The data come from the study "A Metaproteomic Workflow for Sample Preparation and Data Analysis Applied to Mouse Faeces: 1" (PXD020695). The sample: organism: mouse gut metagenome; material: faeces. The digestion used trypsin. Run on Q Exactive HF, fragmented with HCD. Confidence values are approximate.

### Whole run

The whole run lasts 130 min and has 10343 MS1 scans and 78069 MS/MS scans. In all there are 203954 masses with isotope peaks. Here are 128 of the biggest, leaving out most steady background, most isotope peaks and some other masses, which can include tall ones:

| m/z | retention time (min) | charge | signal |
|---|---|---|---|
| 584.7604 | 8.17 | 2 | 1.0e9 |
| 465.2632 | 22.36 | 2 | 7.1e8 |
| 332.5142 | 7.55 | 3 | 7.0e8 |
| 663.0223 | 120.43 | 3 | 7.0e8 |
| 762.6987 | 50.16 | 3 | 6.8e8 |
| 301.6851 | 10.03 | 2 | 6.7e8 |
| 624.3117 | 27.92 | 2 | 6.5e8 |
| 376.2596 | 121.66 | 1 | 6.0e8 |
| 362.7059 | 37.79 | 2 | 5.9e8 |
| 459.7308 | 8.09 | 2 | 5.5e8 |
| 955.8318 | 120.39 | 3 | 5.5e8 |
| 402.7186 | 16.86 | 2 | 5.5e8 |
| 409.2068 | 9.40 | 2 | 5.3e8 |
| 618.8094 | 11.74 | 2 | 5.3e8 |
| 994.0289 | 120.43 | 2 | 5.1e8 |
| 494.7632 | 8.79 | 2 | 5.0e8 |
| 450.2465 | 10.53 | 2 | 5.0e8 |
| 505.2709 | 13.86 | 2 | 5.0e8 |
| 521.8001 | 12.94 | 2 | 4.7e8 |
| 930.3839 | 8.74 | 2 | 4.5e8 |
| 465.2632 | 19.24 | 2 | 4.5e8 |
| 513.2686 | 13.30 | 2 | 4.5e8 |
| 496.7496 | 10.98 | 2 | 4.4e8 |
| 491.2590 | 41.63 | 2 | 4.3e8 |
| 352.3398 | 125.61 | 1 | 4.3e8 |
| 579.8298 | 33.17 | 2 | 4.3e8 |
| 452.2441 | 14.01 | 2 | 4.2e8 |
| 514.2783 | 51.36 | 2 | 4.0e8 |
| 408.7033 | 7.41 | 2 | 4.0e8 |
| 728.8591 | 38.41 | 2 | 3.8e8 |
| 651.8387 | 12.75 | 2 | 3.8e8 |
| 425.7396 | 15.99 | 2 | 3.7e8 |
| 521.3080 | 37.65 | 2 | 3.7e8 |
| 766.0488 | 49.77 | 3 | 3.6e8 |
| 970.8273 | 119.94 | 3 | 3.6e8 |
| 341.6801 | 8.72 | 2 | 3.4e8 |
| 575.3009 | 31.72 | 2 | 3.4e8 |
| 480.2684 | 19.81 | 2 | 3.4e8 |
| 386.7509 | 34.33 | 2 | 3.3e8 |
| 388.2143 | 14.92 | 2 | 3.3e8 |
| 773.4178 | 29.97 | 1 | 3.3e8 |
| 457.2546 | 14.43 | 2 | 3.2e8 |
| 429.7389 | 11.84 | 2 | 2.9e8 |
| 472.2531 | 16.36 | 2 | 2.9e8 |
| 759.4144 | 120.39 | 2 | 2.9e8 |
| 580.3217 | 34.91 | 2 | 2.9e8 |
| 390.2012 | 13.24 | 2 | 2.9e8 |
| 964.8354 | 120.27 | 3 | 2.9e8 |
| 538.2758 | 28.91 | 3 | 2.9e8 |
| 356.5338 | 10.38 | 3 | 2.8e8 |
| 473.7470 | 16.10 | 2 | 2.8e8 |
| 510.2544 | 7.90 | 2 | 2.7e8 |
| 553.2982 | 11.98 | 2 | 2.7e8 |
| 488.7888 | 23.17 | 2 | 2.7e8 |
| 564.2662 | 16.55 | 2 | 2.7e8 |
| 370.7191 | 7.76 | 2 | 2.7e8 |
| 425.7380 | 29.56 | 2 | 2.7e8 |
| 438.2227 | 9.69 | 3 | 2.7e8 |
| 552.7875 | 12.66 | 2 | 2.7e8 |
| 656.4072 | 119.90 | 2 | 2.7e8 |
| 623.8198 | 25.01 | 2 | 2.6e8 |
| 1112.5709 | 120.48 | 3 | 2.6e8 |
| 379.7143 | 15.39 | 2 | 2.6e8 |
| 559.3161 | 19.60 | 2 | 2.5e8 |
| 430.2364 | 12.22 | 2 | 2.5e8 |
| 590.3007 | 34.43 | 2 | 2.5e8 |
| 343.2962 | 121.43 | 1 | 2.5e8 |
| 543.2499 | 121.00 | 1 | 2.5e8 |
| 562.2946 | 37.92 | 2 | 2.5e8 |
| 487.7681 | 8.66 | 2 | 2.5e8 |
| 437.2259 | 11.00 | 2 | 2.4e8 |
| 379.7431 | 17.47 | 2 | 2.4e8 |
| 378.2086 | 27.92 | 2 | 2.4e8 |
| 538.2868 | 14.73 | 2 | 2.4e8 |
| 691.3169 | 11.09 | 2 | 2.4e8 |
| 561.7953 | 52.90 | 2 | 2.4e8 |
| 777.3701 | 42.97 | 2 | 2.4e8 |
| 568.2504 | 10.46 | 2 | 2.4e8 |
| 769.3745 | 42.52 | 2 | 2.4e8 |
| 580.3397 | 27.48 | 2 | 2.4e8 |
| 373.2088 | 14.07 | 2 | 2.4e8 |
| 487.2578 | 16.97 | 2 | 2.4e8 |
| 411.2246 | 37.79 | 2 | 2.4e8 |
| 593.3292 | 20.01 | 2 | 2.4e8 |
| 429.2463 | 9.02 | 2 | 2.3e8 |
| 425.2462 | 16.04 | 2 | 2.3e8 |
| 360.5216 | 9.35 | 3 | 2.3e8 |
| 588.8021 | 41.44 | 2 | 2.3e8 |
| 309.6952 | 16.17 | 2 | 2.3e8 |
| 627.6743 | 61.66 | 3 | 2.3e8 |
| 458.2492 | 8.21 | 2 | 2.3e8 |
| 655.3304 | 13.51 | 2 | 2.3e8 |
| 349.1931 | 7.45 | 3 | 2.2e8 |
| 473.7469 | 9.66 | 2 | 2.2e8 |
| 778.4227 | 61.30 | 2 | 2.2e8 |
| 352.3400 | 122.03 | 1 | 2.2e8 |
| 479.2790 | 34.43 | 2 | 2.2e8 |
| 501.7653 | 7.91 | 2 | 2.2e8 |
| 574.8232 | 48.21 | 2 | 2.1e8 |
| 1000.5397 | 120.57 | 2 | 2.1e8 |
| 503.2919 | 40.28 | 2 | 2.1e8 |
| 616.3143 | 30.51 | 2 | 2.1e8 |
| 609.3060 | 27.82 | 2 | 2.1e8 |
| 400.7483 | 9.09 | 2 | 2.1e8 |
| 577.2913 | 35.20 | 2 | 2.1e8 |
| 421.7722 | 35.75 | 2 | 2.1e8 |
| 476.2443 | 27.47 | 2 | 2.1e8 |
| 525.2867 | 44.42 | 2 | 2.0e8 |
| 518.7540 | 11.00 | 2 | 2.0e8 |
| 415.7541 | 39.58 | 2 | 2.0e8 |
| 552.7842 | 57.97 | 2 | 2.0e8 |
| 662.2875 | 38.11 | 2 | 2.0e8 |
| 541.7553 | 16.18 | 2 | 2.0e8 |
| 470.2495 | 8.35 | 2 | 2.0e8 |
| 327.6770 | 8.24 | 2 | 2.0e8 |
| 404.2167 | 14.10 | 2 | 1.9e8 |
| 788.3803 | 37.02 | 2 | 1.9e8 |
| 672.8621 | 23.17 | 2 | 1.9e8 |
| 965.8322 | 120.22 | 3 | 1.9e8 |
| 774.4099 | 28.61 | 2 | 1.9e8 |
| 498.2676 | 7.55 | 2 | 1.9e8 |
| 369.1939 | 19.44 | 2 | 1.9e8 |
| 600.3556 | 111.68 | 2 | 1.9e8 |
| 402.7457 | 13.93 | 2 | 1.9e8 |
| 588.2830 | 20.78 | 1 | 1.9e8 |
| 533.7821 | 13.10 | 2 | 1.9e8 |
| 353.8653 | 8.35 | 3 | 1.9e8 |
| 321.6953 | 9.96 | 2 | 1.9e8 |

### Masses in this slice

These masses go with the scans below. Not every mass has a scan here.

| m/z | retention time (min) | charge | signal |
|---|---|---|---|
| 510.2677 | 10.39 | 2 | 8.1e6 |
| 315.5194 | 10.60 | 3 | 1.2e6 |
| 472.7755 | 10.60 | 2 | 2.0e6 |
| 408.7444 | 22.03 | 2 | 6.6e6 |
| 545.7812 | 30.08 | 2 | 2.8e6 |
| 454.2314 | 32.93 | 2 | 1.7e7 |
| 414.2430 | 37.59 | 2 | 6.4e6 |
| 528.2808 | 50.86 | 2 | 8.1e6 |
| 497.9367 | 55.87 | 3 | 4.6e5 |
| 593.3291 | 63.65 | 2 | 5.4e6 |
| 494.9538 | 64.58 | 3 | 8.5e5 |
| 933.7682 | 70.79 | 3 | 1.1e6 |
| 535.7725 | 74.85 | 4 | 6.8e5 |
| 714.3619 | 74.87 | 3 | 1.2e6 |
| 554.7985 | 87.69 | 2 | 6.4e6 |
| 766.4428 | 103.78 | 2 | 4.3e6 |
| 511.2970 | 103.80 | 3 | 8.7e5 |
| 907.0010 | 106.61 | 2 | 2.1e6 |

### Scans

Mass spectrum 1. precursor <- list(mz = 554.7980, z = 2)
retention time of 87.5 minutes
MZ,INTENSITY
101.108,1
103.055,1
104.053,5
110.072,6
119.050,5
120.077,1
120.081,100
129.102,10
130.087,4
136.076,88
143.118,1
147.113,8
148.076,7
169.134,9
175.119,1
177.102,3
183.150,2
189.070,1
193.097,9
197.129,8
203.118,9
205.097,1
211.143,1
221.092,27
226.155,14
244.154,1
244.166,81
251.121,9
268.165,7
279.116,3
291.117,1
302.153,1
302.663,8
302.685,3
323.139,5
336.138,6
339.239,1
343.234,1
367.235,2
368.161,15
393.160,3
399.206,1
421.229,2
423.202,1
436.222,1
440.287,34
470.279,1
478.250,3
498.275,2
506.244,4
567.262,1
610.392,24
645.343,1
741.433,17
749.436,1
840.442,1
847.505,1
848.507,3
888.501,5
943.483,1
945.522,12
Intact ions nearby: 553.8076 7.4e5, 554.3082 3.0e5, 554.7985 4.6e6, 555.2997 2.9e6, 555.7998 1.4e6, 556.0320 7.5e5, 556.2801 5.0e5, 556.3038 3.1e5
Assignments: 147.113 y1, 244.166 y2, 343.234 y3, 440.287 y4, 610.392 y6, 741.433 y7, 888.501 y8, 945.522 y9, 221.092 b2, 368.161 b3, 129.102 y1-H2O, 130.087 y1-NH3, 226.155 y2-H2O, 193.097 a2, 169.134 internal PV-CO, 177.102 internal GF-CO, 183.150 internal IP-CO, 189.070 internal MG, 197.129 internal PV, 205.097 internal GF, 211.143 internal IP, 251.121 internal FM-CO, 268.165 internal GIP, 279.116 internal FM, 302.153 internal MGI, 336.138 internal GFM, 367.235 internal GIPV, 393.160 internal GFMG, 399.206 internal MGIP, 101.108 immonium K, 104.053 immonium M, 120.081 immonium F, 136.076 immonium Y
Peptide call: YGFMGIPVPK
How sure: almost certain

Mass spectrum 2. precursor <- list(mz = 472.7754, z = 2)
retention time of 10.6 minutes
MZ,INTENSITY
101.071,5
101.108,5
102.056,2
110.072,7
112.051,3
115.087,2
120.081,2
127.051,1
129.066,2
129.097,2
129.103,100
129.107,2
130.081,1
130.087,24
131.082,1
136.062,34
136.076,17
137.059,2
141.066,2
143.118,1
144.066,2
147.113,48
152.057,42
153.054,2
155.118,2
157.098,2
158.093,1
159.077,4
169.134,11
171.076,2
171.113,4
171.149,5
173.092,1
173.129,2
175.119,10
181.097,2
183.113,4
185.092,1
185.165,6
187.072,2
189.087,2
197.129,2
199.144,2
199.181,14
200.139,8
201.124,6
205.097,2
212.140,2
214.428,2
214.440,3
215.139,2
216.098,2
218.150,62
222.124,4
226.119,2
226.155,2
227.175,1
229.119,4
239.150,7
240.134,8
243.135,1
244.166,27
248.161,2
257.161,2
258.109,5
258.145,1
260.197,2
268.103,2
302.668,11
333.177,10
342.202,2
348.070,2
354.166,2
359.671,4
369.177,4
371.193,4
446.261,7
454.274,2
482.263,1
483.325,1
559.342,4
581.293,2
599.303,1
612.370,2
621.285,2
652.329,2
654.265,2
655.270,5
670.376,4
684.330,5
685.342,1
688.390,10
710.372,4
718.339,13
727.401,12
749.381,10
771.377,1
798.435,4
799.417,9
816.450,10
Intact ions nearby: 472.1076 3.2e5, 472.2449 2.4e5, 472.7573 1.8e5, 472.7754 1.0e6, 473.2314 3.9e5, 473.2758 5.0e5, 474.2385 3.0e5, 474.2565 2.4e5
Assignments: 147.113 y1, 218.150 y2, 333.177 y3, 446.261 y4, 559.342 y5, 688.390 y6, 816.450 y7, 257.161 b2, 612.370 b5, 727.401 b6, 798.435 b7, 129.103 y1-H2O, 130.087 y1-NH3, 200.139 y2-H2O, 201.124 y2-NH3, 670.376 y6-H2O, 799.417 y7-NH3, 239.150 b2-H2O, 240.134 b2-NH3, 369.177 b3-NH3, 482.263 b4-NH3, 710.372 b6-NH3, 101.108 a1, 342.202 internal ILD, 371.193 internal QEI, 101.071 immonium Q, 102.056 immonium E
Peptide call: KQEILDAK
How sure: almost certain

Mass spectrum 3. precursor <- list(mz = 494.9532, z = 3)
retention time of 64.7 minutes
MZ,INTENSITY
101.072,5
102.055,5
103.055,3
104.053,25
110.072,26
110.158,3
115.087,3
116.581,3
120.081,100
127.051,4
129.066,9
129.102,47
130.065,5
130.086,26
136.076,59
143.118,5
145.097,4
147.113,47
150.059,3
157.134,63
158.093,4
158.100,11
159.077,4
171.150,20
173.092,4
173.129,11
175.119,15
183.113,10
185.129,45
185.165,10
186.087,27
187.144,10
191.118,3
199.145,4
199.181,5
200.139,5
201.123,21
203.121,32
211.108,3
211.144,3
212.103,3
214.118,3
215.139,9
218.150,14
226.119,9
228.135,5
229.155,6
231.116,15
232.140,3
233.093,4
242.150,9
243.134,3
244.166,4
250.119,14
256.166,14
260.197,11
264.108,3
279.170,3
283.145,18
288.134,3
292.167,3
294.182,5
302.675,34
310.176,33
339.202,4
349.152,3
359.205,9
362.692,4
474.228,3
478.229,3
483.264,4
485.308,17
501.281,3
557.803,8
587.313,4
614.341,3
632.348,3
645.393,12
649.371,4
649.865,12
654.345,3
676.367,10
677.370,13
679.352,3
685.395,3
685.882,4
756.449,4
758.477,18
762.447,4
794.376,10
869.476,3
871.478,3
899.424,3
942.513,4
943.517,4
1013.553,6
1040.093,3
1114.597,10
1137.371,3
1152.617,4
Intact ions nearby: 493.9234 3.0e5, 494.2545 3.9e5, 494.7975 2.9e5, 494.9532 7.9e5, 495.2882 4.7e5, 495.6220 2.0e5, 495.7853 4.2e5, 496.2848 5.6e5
Assignments: 147.113 y1, 218.150 y2, 501.281 y4, 756.449 y6, 871.478 y7, 942.513 y8, 1013.553 y9, 1114.597 y10, 557.803 y10^2, 614.341 y11^2, 649.865 y12^2, 185.129 b2, 256.166 b3, 129.102 y1-H2O, 130.086 y1-NH3, 200.139 y2-H2O, 201.123 y2-NH3, 292.167 y5-NH3^2, 157.134 a2, 943.517 y8 isotope
Peptide call: LAALTAADRVPWAK
How sure: almost certain

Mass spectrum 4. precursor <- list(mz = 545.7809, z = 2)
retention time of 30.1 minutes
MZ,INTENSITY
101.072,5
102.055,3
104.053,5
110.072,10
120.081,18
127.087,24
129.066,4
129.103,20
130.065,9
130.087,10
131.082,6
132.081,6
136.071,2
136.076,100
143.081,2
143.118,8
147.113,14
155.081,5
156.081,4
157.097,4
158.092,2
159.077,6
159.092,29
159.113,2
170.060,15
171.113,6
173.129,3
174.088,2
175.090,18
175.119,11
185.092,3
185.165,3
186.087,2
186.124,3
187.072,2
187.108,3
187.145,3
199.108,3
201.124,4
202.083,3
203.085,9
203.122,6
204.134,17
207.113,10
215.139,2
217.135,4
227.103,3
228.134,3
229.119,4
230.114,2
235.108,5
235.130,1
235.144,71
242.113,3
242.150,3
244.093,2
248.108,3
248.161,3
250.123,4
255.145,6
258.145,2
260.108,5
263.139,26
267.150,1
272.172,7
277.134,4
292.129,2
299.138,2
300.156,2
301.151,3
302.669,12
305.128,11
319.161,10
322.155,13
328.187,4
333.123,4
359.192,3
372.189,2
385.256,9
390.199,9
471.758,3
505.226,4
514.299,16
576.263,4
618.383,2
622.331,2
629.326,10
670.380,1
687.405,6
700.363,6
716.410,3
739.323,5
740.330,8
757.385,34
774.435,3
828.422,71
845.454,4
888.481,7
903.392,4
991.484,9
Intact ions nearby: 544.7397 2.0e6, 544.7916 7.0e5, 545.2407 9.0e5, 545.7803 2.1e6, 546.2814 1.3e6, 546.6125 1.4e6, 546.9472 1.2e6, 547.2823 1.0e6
Assignments: 175.119 y1, 272.172 y2, 385.256 y3, 514.299 y4, 629.326 y5, 700.363 y6, 757.385 y7, 828.422 y8, 991.484 y9, 263.139 b2, 158.092 y1-NH3, 255.145 y2-NH3, 235.144 a2, 101.072 internal AG-CO, 129.066 internal AG, 159.077 internal AD-CO, 187.072 internal AD, 207.113 internal YA-CO, 235.108 internal YA, 244.093 internal GAD, 292.129 internal YAG, 102.055 immonium E, 136.076 immonium Y
Peptide call: VYAGADELPR
How sure: almost certain

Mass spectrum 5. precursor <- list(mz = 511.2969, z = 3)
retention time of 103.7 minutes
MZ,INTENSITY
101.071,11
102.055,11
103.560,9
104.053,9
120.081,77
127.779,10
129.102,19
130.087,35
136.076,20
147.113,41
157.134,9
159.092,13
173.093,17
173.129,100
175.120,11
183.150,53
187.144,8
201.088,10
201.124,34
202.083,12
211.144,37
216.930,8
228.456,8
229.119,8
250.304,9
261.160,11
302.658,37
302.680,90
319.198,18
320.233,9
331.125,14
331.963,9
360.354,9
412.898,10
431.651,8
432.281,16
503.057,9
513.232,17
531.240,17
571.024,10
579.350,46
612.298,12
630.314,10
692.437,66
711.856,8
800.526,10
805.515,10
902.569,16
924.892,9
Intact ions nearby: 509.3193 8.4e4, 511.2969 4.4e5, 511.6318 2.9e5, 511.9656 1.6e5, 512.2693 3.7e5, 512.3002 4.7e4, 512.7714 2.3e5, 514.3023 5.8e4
Assignments: 147.113 y1, 319.198 y3, 432.281 y4, 579.350 y5, 692.437 y6, 805.515 y7, 902.569 y8, 201.124 b2, 531.240 b5, 630.314 b6, 129.102 y1-H2O, 130.087 y1-NH3, 513.232 b5-H2O, 612.298 b6-H2O, 173.129 a2, 173.093 internal TA, 183.150 internal PI-CO, 202.083 internal NS, 211.144 internal PI, 229.119 internal EV, 261.160 internal IF, 331.125 internal NSE, 102.055 immonium E, 120.081 immonium F
Peptide call: TVNSEVPIIFLTAK
How sure: almost certain

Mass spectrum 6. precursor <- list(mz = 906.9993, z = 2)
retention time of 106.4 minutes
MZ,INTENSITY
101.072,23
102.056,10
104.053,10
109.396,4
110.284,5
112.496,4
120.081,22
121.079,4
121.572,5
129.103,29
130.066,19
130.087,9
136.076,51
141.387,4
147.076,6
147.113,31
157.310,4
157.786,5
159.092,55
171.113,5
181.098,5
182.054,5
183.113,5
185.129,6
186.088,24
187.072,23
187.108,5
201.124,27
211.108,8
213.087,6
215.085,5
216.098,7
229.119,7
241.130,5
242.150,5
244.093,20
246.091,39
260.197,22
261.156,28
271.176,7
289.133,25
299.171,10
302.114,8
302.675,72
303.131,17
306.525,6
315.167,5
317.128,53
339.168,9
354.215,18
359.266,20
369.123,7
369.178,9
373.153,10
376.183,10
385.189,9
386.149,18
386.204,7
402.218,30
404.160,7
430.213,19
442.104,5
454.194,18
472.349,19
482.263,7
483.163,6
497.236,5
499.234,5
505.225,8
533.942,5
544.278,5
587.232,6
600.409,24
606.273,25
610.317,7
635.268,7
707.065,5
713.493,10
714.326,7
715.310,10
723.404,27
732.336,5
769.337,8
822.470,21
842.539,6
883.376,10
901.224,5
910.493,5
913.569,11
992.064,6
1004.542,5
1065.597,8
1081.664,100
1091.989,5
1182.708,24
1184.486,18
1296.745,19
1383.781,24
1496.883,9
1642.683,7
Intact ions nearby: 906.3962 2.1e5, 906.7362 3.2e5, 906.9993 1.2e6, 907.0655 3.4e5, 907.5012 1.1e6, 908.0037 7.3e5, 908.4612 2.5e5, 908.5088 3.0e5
Assignments: none made
Peptide call: unassigned

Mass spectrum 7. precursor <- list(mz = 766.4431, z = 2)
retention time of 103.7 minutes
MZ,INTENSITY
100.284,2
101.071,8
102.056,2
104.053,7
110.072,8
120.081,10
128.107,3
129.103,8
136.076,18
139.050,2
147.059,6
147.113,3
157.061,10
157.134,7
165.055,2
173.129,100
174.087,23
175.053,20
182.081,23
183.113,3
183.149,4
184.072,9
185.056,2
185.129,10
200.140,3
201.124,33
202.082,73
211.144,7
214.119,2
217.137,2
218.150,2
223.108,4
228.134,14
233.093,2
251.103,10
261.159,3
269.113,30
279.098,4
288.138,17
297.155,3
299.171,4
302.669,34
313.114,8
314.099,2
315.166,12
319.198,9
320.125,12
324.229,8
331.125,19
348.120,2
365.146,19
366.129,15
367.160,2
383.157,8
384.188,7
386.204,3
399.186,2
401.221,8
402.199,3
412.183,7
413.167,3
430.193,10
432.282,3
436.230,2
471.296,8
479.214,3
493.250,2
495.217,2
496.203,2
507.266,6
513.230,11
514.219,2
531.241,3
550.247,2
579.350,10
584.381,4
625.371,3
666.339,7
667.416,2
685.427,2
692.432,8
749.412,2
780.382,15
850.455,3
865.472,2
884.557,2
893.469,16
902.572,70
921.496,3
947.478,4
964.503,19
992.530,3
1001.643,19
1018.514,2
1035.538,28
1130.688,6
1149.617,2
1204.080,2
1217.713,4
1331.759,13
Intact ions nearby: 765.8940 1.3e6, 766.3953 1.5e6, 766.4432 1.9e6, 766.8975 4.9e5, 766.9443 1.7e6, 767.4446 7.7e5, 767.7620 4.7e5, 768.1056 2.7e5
The same neutral mass as scan 5, at another charge and at about the same time. Shared peaks include scan 5's b2, b5, y1, y3, y4, y5, y6 and y8.
Assignments: 147.113 y1, 218.150 y2, 319.198 y3, 432.282 y4, 579.350 y5, 692.432 y6, 902.572 y8, 1001.643 y9, 1130.688 y10, 1217.713 y11, 1331.759 y12, 201.124 b2, 315.166 b3, 402.199 b4, 531.241 b5, 129.103 y1-H2O, 200.140 y2-H2O, 884.557 y8-H2O, 183.113 b2-H2O, 297.155 b3-H2O, 384.188 b4-H2O, 513.230 b5-H2O, 514.219 b5-NH3, 173.129 a2, 313.114 internal NSE-H2O, 324.229 internal PII, 331.125 internal NSE, 430.193 internal VNSE, 471.296 internal PIIF, 584.381 internal PIIFL, 685.427 internal PIIFLT, 102.056 immonium E, 120.081 immonium F
Peptide call: TVNSEVPIIFLTAK
How sure: almost certain

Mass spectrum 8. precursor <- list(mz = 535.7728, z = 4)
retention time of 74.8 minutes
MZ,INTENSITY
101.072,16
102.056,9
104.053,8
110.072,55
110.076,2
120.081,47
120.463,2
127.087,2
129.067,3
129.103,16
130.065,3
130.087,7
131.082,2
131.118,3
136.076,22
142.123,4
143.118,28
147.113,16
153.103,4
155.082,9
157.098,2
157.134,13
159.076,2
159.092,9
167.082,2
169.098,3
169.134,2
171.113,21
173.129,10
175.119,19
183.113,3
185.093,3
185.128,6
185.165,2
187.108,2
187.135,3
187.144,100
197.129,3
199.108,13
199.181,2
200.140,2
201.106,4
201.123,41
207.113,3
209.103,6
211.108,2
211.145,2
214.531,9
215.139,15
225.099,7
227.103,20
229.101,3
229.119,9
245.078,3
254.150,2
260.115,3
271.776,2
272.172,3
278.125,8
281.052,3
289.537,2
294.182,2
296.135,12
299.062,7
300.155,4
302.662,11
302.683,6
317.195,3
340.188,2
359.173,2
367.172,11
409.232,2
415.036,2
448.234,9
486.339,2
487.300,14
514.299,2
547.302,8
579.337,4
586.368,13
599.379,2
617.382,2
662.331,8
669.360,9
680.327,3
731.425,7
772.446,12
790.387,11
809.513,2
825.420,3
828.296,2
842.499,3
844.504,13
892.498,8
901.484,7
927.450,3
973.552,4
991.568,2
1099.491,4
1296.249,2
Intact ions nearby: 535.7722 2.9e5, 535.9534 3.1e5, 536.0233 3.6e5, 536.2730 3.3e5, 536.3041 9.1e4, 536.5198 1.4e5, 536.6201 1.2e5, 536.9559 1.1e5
Assignments: 175.119 y1, 317.195 y3, 448.234 y4, 547.302 y5, 662.331 y6, 790.387 y7, 927.450 y8, 1099.491 y10, 367.172 y10^3, 680.327 y12^2, 215.139 b2, 197.129 b2-H2O, 187.144 a2, 278.125 internal ASH-H2O, 296.135 internal ASH, 101.072 immonium Q, 104.053 immonium M, 110.072 immonium H, 120.081 immonium F
Peptide call: TIASHALSIFGDHQDVMAAR
How sure: almost certain

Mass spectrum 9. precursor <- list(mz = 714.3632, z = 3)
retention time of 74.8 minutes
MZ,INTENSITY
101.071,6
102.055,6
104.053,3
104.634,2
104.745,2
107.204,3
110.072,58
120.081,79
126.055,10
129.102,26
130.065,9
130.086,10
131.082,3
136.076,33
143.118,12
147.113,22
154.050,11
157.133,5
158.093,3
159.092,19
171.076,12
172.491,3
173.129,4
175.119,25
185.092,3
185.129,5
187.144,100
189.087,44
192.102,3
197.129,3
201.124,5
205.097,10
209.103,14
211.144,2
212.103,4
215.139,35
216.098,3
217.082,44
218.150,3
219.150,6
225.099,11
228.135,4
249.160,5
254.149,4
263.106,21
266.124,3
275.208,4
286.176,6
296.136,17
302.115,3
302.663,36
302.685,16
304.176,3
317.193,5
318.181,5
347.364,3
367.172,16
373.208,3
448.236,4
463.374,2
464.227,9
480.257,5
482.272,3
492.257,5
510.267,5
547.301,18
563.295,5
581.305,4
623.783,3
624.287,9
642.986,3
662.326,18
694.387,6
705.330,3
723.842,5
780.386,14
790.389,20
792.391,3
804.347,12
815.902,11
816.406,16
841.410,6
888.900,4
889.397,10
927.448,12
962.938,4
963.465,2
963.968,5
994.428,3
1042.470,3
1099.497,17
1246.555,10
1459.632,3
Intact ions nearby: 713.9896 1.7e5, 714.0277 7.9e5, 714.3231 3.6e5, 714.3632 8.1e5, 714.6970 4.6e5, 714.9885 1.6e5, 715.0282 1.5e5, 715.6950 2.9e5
Assignments: 175.119 y1, 317.193 y3, 448.236 y4, 547.301 y5, 662.326 y6, 790.389 y7, 927.448 y8, 464.227 y8^2, 1042.470 y9, 1099.497 y10, 1246.555 y11, 623.783 y11^2, 723.842 y13^2, 780.386 y14^2, 815.902 y15^2, 963.465 y18^2, 215.139 b2, 286.176 b3, 373.208 b4, 510.267 b5, 581.305 b6, 694.387 b7, 158.093 y1-NH3, 197.129 b2-H2O, 492.257 b5-H2O, 563.295 b6-H2O, 187.144 a2, 482.272 a5, 157.133 internal IA-CO, 173.129 internal LS-CO, 185.129 internal IA, 201.124 internal LS, 205.097 internal FG, 209.103 internal HA, 225.099 internal SH, 266.124 internal HQ, 296.136 internal ASH, 318.181 internal IFG, 367.172 internal ASHA, 101.071 immonium Q, 104.053 immonium M, 110.072 immonium H, 120.081 immonium F, 624.287 y11^2 isotope, 816.406 y15^2 isotope, 963.968 y18^2 isotope
Peptide call: TIASHALSIFGDHQDVMAAR selected as M+1
How sure: almost certain

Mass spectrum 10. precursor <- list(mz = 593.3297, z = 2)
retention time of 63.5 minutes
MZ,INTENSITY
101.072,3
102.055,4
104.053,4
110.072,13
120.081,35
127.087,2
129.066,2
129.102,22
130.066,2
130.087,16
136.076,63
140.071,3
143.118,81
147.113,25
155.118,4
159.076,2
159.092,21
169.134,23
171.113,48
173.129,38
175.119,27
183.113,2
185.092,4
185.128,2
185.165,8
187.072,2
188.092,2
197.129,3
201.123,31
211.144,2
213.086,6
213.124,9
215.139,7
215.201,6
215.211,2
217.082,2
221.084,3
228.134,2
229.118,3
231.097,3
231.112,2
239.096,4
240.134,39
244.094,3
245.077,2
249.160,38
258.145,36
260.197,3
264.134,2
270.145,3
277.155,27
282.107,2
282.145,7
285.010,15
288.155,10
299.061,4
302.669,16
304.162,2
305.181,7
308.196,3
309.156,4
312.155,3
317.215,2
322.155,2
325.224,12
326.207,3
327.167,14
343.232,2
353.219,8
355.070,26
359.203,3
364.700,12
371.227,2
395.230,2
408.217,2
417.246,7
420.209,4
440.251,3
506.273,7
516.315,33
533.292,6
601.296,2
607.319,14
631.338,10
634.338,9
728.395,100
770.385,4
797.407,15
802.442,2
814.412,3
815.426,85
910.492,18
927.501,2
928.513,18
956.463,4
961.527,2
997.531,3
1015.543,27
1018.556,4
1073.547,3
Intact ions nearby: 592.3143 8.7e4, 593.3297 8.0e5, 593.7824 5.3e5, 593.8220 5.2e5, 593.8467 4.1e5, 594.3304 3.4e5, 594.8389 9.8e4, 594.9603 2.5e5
Assignments: 175.119 y1, 304.162 y2, 417.246 y3, 516.315 y4, 631.338 y5, 728.395 y6, 364.700 y6^2, 815.426 y7, 408.217 y7^2, 928.513 y8, 1015.543 y9, 171.113 b2, 258.145 b3, 371.227 b4, 910.492 y8-H2O, 997.531 y9-H2O, 240.134 b3-H2O, 353.219 b4-H2O, 440.251 b5-H2O, 143.118 a2, 343.232 a4, 173.129 internal LS-CO, 183.113 internal LS-H2O, 185.092 internal SP, 201.123 internal LS, 213.086 internal PD, 270.145 internal SLS-H2O, 288.155 internal SLS, 312.155 internal PDV, 102.055 immonium E
Peptide call: GLSLSPDVIER
How sure: almost certain

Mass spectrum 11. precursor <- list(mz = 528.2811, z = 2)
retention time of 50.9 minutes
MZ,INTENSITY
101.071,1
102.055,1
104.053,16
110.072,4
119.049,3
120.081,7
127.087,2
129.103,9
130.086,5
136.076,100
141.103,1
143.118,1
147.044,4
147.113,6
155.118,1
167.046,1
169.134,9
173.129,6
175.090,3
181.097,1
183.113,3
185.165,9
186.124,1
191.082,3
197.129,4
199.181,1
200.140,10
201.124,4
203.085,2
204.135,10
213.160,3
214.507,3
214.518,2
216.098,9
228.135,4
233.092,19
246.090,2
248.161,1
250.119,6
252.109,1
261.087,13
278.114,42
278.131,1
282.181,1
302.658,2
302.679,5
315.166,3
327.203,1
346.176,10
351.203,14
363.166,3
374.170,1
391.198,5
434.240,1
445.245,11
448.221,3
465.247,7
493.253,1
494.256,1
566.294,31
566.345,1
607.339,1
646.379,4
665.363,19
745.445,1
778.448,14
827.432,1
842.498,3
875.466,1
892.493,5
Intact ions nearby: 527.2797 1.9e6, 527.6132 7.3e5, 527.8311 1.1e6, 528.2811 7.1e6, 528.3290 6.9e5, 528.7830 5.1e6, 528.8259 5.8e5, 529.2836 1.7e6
Assignments: 147.113 y1, 204.135 y2, 351.203 y3, 465.247 y4, 566.294 y5, 665.363 y6, 778.448 y7, 892.493 y8, 278.114 b2, 391.198 b3, 129.103 y1-H2O, 130.086 y1-NH3, 186.124 y2-H2O, 448.221 y4-NH3, 875.466 y8-NH3, 261.087 b2-NH3, 374.170 b3-NH3, 250.119 a2, 173.129 internal VT-CO, 183.113 internal VT-H2O, 185.165 internal LV-CO, 200.140 internal NL-CO, 201.124 internal VT, 213.160 internal LV, 216.098 internal TN, 228.135 internal NL, 315.166 internal VTN, 327.203 internal NLV, 363.166 internal TNF, 120.081 immonium F, 136.076 immonium Y
Peptide call: YNLVTNFGK
How sure: almost certain

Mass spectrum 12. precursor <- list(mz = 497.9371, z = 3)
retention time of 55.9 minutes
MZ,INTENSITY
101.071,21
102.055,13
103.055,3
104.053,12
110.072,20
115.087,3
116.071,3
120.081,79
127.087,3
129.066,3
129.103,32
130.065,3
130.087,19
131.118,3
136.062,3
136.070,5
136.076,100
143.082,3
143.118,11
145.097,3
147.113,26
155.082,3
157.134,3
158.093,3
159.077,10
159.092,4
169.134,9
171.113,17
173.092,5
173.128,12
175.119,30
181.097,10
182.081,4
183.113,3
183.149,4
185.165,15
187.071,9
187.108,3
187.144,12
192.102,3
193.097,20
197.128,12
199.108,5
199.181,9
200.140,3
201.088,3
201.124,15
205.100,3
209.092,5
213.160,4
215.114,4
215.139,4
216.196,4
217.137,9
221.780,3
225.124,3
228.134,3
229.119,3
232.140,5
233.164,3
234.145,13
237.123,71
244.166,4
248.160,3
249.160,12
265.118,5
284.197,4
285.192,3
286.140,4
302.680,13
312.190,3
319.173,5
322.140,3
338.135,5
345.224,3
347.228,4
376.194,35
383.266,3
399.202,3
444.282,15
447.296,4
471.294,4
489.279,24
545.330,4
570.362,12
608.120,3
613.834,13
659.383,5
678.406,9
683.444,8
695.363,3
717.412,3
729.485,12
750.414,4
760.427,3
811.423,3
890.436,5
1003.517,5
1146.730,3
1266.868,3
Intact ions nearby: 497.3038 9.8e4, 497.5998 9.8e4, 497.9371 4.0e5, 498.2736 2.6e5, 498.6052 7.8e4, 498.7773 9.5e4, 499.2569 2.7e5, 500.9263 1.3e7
Assignments: 175.119 y1, 232.140 y2, 319.173 y3, 376.194 y4, 489.279 y5, 659.383 y7, 760.427 y8, 890.436 b9, 1003.517 b10, 158.093 y1-NH3, 215.114 y2-NH3, 199.108 b4-NH3^2, 284.197 internal GLL, 286.140 internal GEV, 102.055 immonium E, 120.081 immonium F
Peptide call: KGEVNGFTGLLGSGR
How sure: almost certain

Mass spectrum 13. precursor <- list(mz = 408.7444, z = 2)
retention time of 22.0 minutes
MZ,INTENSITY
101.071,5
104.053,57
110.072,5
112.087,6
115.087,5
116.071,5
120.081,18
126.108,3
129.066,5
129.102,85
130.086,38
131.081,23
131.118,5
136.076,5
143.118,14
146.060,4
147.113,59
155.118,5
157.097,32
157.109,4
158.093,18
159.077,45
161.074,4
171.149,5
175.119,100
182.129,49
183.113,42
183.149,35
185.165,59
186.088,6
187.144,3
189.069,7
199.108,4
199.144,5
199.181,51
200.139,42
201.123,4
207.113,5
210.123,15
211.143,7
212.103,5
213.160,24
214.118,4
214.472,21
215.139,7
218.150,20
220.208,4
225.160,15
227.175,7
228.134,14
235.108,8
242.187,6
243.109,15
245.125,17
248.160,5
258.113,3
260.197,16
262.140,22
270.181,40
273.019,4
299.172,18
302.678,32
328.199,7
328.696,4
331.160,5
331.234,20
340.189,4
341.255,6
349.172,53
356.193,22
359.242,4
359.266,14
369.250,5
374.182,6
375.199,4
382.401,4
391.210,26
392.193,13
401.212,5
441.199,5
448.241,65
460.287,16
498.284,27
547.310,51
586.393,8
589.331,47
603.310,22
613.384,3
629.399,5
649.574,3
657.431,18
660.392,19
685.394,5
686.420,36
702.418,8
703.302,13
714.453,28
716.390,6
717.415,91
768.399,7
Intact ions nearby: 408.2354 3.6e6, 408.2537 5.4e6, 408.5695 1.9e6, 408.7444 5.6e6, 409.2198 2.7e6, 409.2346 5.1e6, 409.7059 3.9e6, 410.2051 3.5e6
Assignments: 147.113 y1, 262.140 y2, 349.172 y3, 448.241 y4, 547.310 y5, 660.392 y6, 717.415 y7, 157.097 b2, 270.181 b3, 369.250 b4, 130.086 y1-NH3, 331.160 y3-H2O, 129.102 a2, 242.187 a3, 341.255 a4
Peptide call: VGLVVSDK
How sure: almost certain

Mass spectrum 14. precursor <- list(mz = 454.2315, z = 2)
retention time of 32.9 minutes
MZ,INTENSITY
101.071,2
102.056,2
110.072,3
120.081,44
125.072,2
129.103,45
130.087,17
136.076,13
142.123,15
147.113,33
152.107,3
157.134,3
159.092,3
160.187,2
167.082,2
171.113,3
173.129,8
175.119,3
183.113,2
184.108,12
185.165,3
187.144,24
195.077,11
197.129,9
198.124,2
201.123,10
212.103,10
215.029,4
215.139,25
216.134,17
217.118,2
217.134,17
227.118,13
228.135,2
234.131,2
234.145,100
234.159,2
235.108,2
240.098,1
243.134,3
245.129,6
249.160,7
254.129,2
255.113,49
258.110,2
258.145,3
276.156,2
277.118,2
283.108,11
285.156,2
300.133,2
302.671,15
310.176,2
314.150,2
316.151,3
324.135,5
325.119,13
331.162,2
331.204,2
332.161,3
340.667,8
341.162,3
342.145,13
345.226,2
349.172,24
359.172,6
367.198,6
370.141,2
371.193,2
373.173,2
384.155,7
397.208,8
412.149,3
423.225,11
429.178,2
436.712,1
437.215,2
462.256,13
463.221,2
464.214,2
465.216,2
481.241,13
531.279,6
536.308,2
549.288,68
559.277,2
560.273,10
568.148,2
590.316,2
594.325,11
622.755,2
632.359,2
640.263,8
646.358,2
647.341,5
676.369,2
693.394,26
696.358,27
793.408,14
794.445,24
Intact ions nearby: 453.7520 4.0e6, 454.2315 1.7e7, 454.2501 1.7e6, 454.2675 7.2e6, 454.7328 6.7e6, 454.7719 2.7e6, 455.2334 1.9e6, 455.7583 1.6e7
Assignments: 147.113 y1, 234.145 y2, 349.172 y3, 462.256 y4, 549.288 y5, 696.358 y6, 793.408 y7, 397.208 y7^2, 212.103 b2, 359.172 b3, 129.103 y1-H2O, 130.087 y1-NH3, 216.134 y2-H2O, 217.118 y2-NH3, 331.162 y3-H2O, 531.279 y5-H2O, 195.077 b2-NH3, 341.162 b3-H2O, 342.145 b3-NH3, 429.178 b4-NH3, 184.108 a2, 173.129 internal SL-CO, 183.113 internal SL-H2O, 201.123 internal SL, 217.134 internal PF-CO, 235.108 internal FS, 245.129 internal PF, 314.150 internal PFS-H2O, 316.151 internal SLD, 332.161 internal PFS, 463.221 internal FSLD, 560.273 internal PFSLD, 120.081 immonium F
Peptide call: NPFSLDSK
How sure: almost certain

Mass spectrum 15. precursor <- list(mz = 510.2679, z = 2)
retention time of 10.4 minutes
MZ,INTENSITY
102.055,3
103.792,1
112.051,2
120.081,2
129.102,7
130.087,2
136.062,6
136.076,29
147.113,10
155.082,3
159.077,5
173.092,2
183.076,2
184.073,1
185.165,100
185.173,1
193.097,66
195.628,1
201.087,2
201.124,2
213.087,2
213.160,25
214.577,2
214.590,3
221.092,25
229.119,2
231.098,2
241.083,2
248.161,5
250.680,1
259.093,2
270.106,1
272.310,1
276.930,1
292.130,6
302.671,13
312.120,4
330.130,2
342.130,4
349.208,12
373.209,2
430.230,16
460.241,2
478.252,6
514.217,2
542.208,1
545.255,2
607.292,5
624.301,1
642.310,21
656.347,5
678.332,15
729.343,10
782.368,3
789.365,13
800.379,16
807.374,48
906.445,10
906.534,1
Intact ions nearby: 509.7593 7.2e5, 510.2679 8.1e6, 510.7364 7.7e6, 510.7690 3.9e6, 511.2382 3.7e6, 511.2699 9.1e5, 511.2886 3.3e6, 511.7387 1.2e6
Assignments: 147.113 y1, 248.161 y2, 349.208 y3, 478.252 y4, 607.292 y5, 678.332 y6, 807.374 y7, 906.445 y8, 213.160 b2, 129.102 y1-H2O, 130.087 y1-NH3, 460.241 y4-H2O, 789.365 y7-H2O, 185.165 a2, 173.092 internal EA-CO, 183.076 internal EA-H2O, 201.087 internal EA, 201.124 internal VE-CO, 213.087 internal ET-H2O, 229.119 internal VE, 231.098 internal ET, 241.083 internal EE-H2O, 259.093 internal EE, 312.120 internal EAE-H2O, 330.130 internal EAE, 102.055 immonium E
Peptide call: LVEAEETTK
How sure: almost certain

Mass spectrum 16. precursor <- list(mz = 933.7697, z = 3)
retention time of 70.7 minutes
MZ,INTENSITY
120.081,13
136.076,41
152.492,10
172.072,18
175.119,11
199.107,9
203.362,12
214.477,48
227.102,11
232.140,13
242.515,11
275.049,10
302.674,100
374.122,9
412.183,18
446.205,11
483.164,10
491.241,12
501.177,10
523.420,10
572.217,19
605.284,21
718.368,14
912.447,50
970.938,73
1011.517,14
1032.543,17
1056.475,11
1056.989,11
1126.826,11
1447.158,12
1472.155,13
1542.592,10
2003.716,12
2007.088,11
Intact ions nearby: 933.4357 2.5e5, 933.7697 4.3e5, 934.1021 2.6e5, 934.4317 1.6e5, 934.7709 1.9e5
Assignments: 175.119 y1, 232.140 y2, 491.241 y5, 605.284 y6, 718.368 y7, 912.447 y9, 1011.517 y10, 970.938 y19^2, 172.072 b2, 501.177 b6-NH3, 572.217 b7-NH3, 412.183 internal PEGQ
Peptide call: GNASGMAVGLPEGQMGNSEVGHLNMGAGR selected as M+1
How sure: highly likely

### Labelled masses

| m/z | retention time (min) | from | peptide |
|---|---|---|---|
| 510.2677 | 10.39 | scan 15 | LVEAEETTK |
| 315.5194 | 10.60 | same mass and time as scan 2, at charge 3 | KQEILDAK |
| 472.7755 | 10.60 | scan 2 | KQEILDAK |
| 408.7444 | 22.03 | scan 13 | VGLVVSDK |
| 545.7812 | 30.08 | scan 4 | VYAGADELPR |
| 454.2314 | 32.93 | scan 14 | NPFSLDSK |
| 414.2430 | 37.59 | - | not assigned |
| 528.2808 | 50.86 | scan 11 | YNLVTNFGK |
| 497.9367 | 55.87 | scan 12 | KGEVNGFTGLLGSGR |
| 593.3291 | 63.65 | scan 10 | GLSLSPDVIER |
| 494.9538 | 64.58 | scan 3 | LAALTAADRVPWAK |
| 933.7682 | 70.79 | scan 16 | GNASGMAVGLPEGQMGNSEVGHLNMGAGR selected as M+1 |
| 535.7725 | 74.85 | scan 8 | TIASHALSIFGDHQDVMAAR |
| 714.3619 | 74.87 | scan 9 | TIASHALSIFGDHQDVMAAR selected as M+1 |
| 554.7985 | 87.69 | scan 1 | YGFMGIPVPK |
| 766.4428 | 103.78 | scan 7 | TVNSEVPIIFLTAK |
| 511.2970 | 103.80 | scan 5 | TVNSEVPIIFLTAK |
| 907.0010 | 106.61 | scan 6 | not assigned |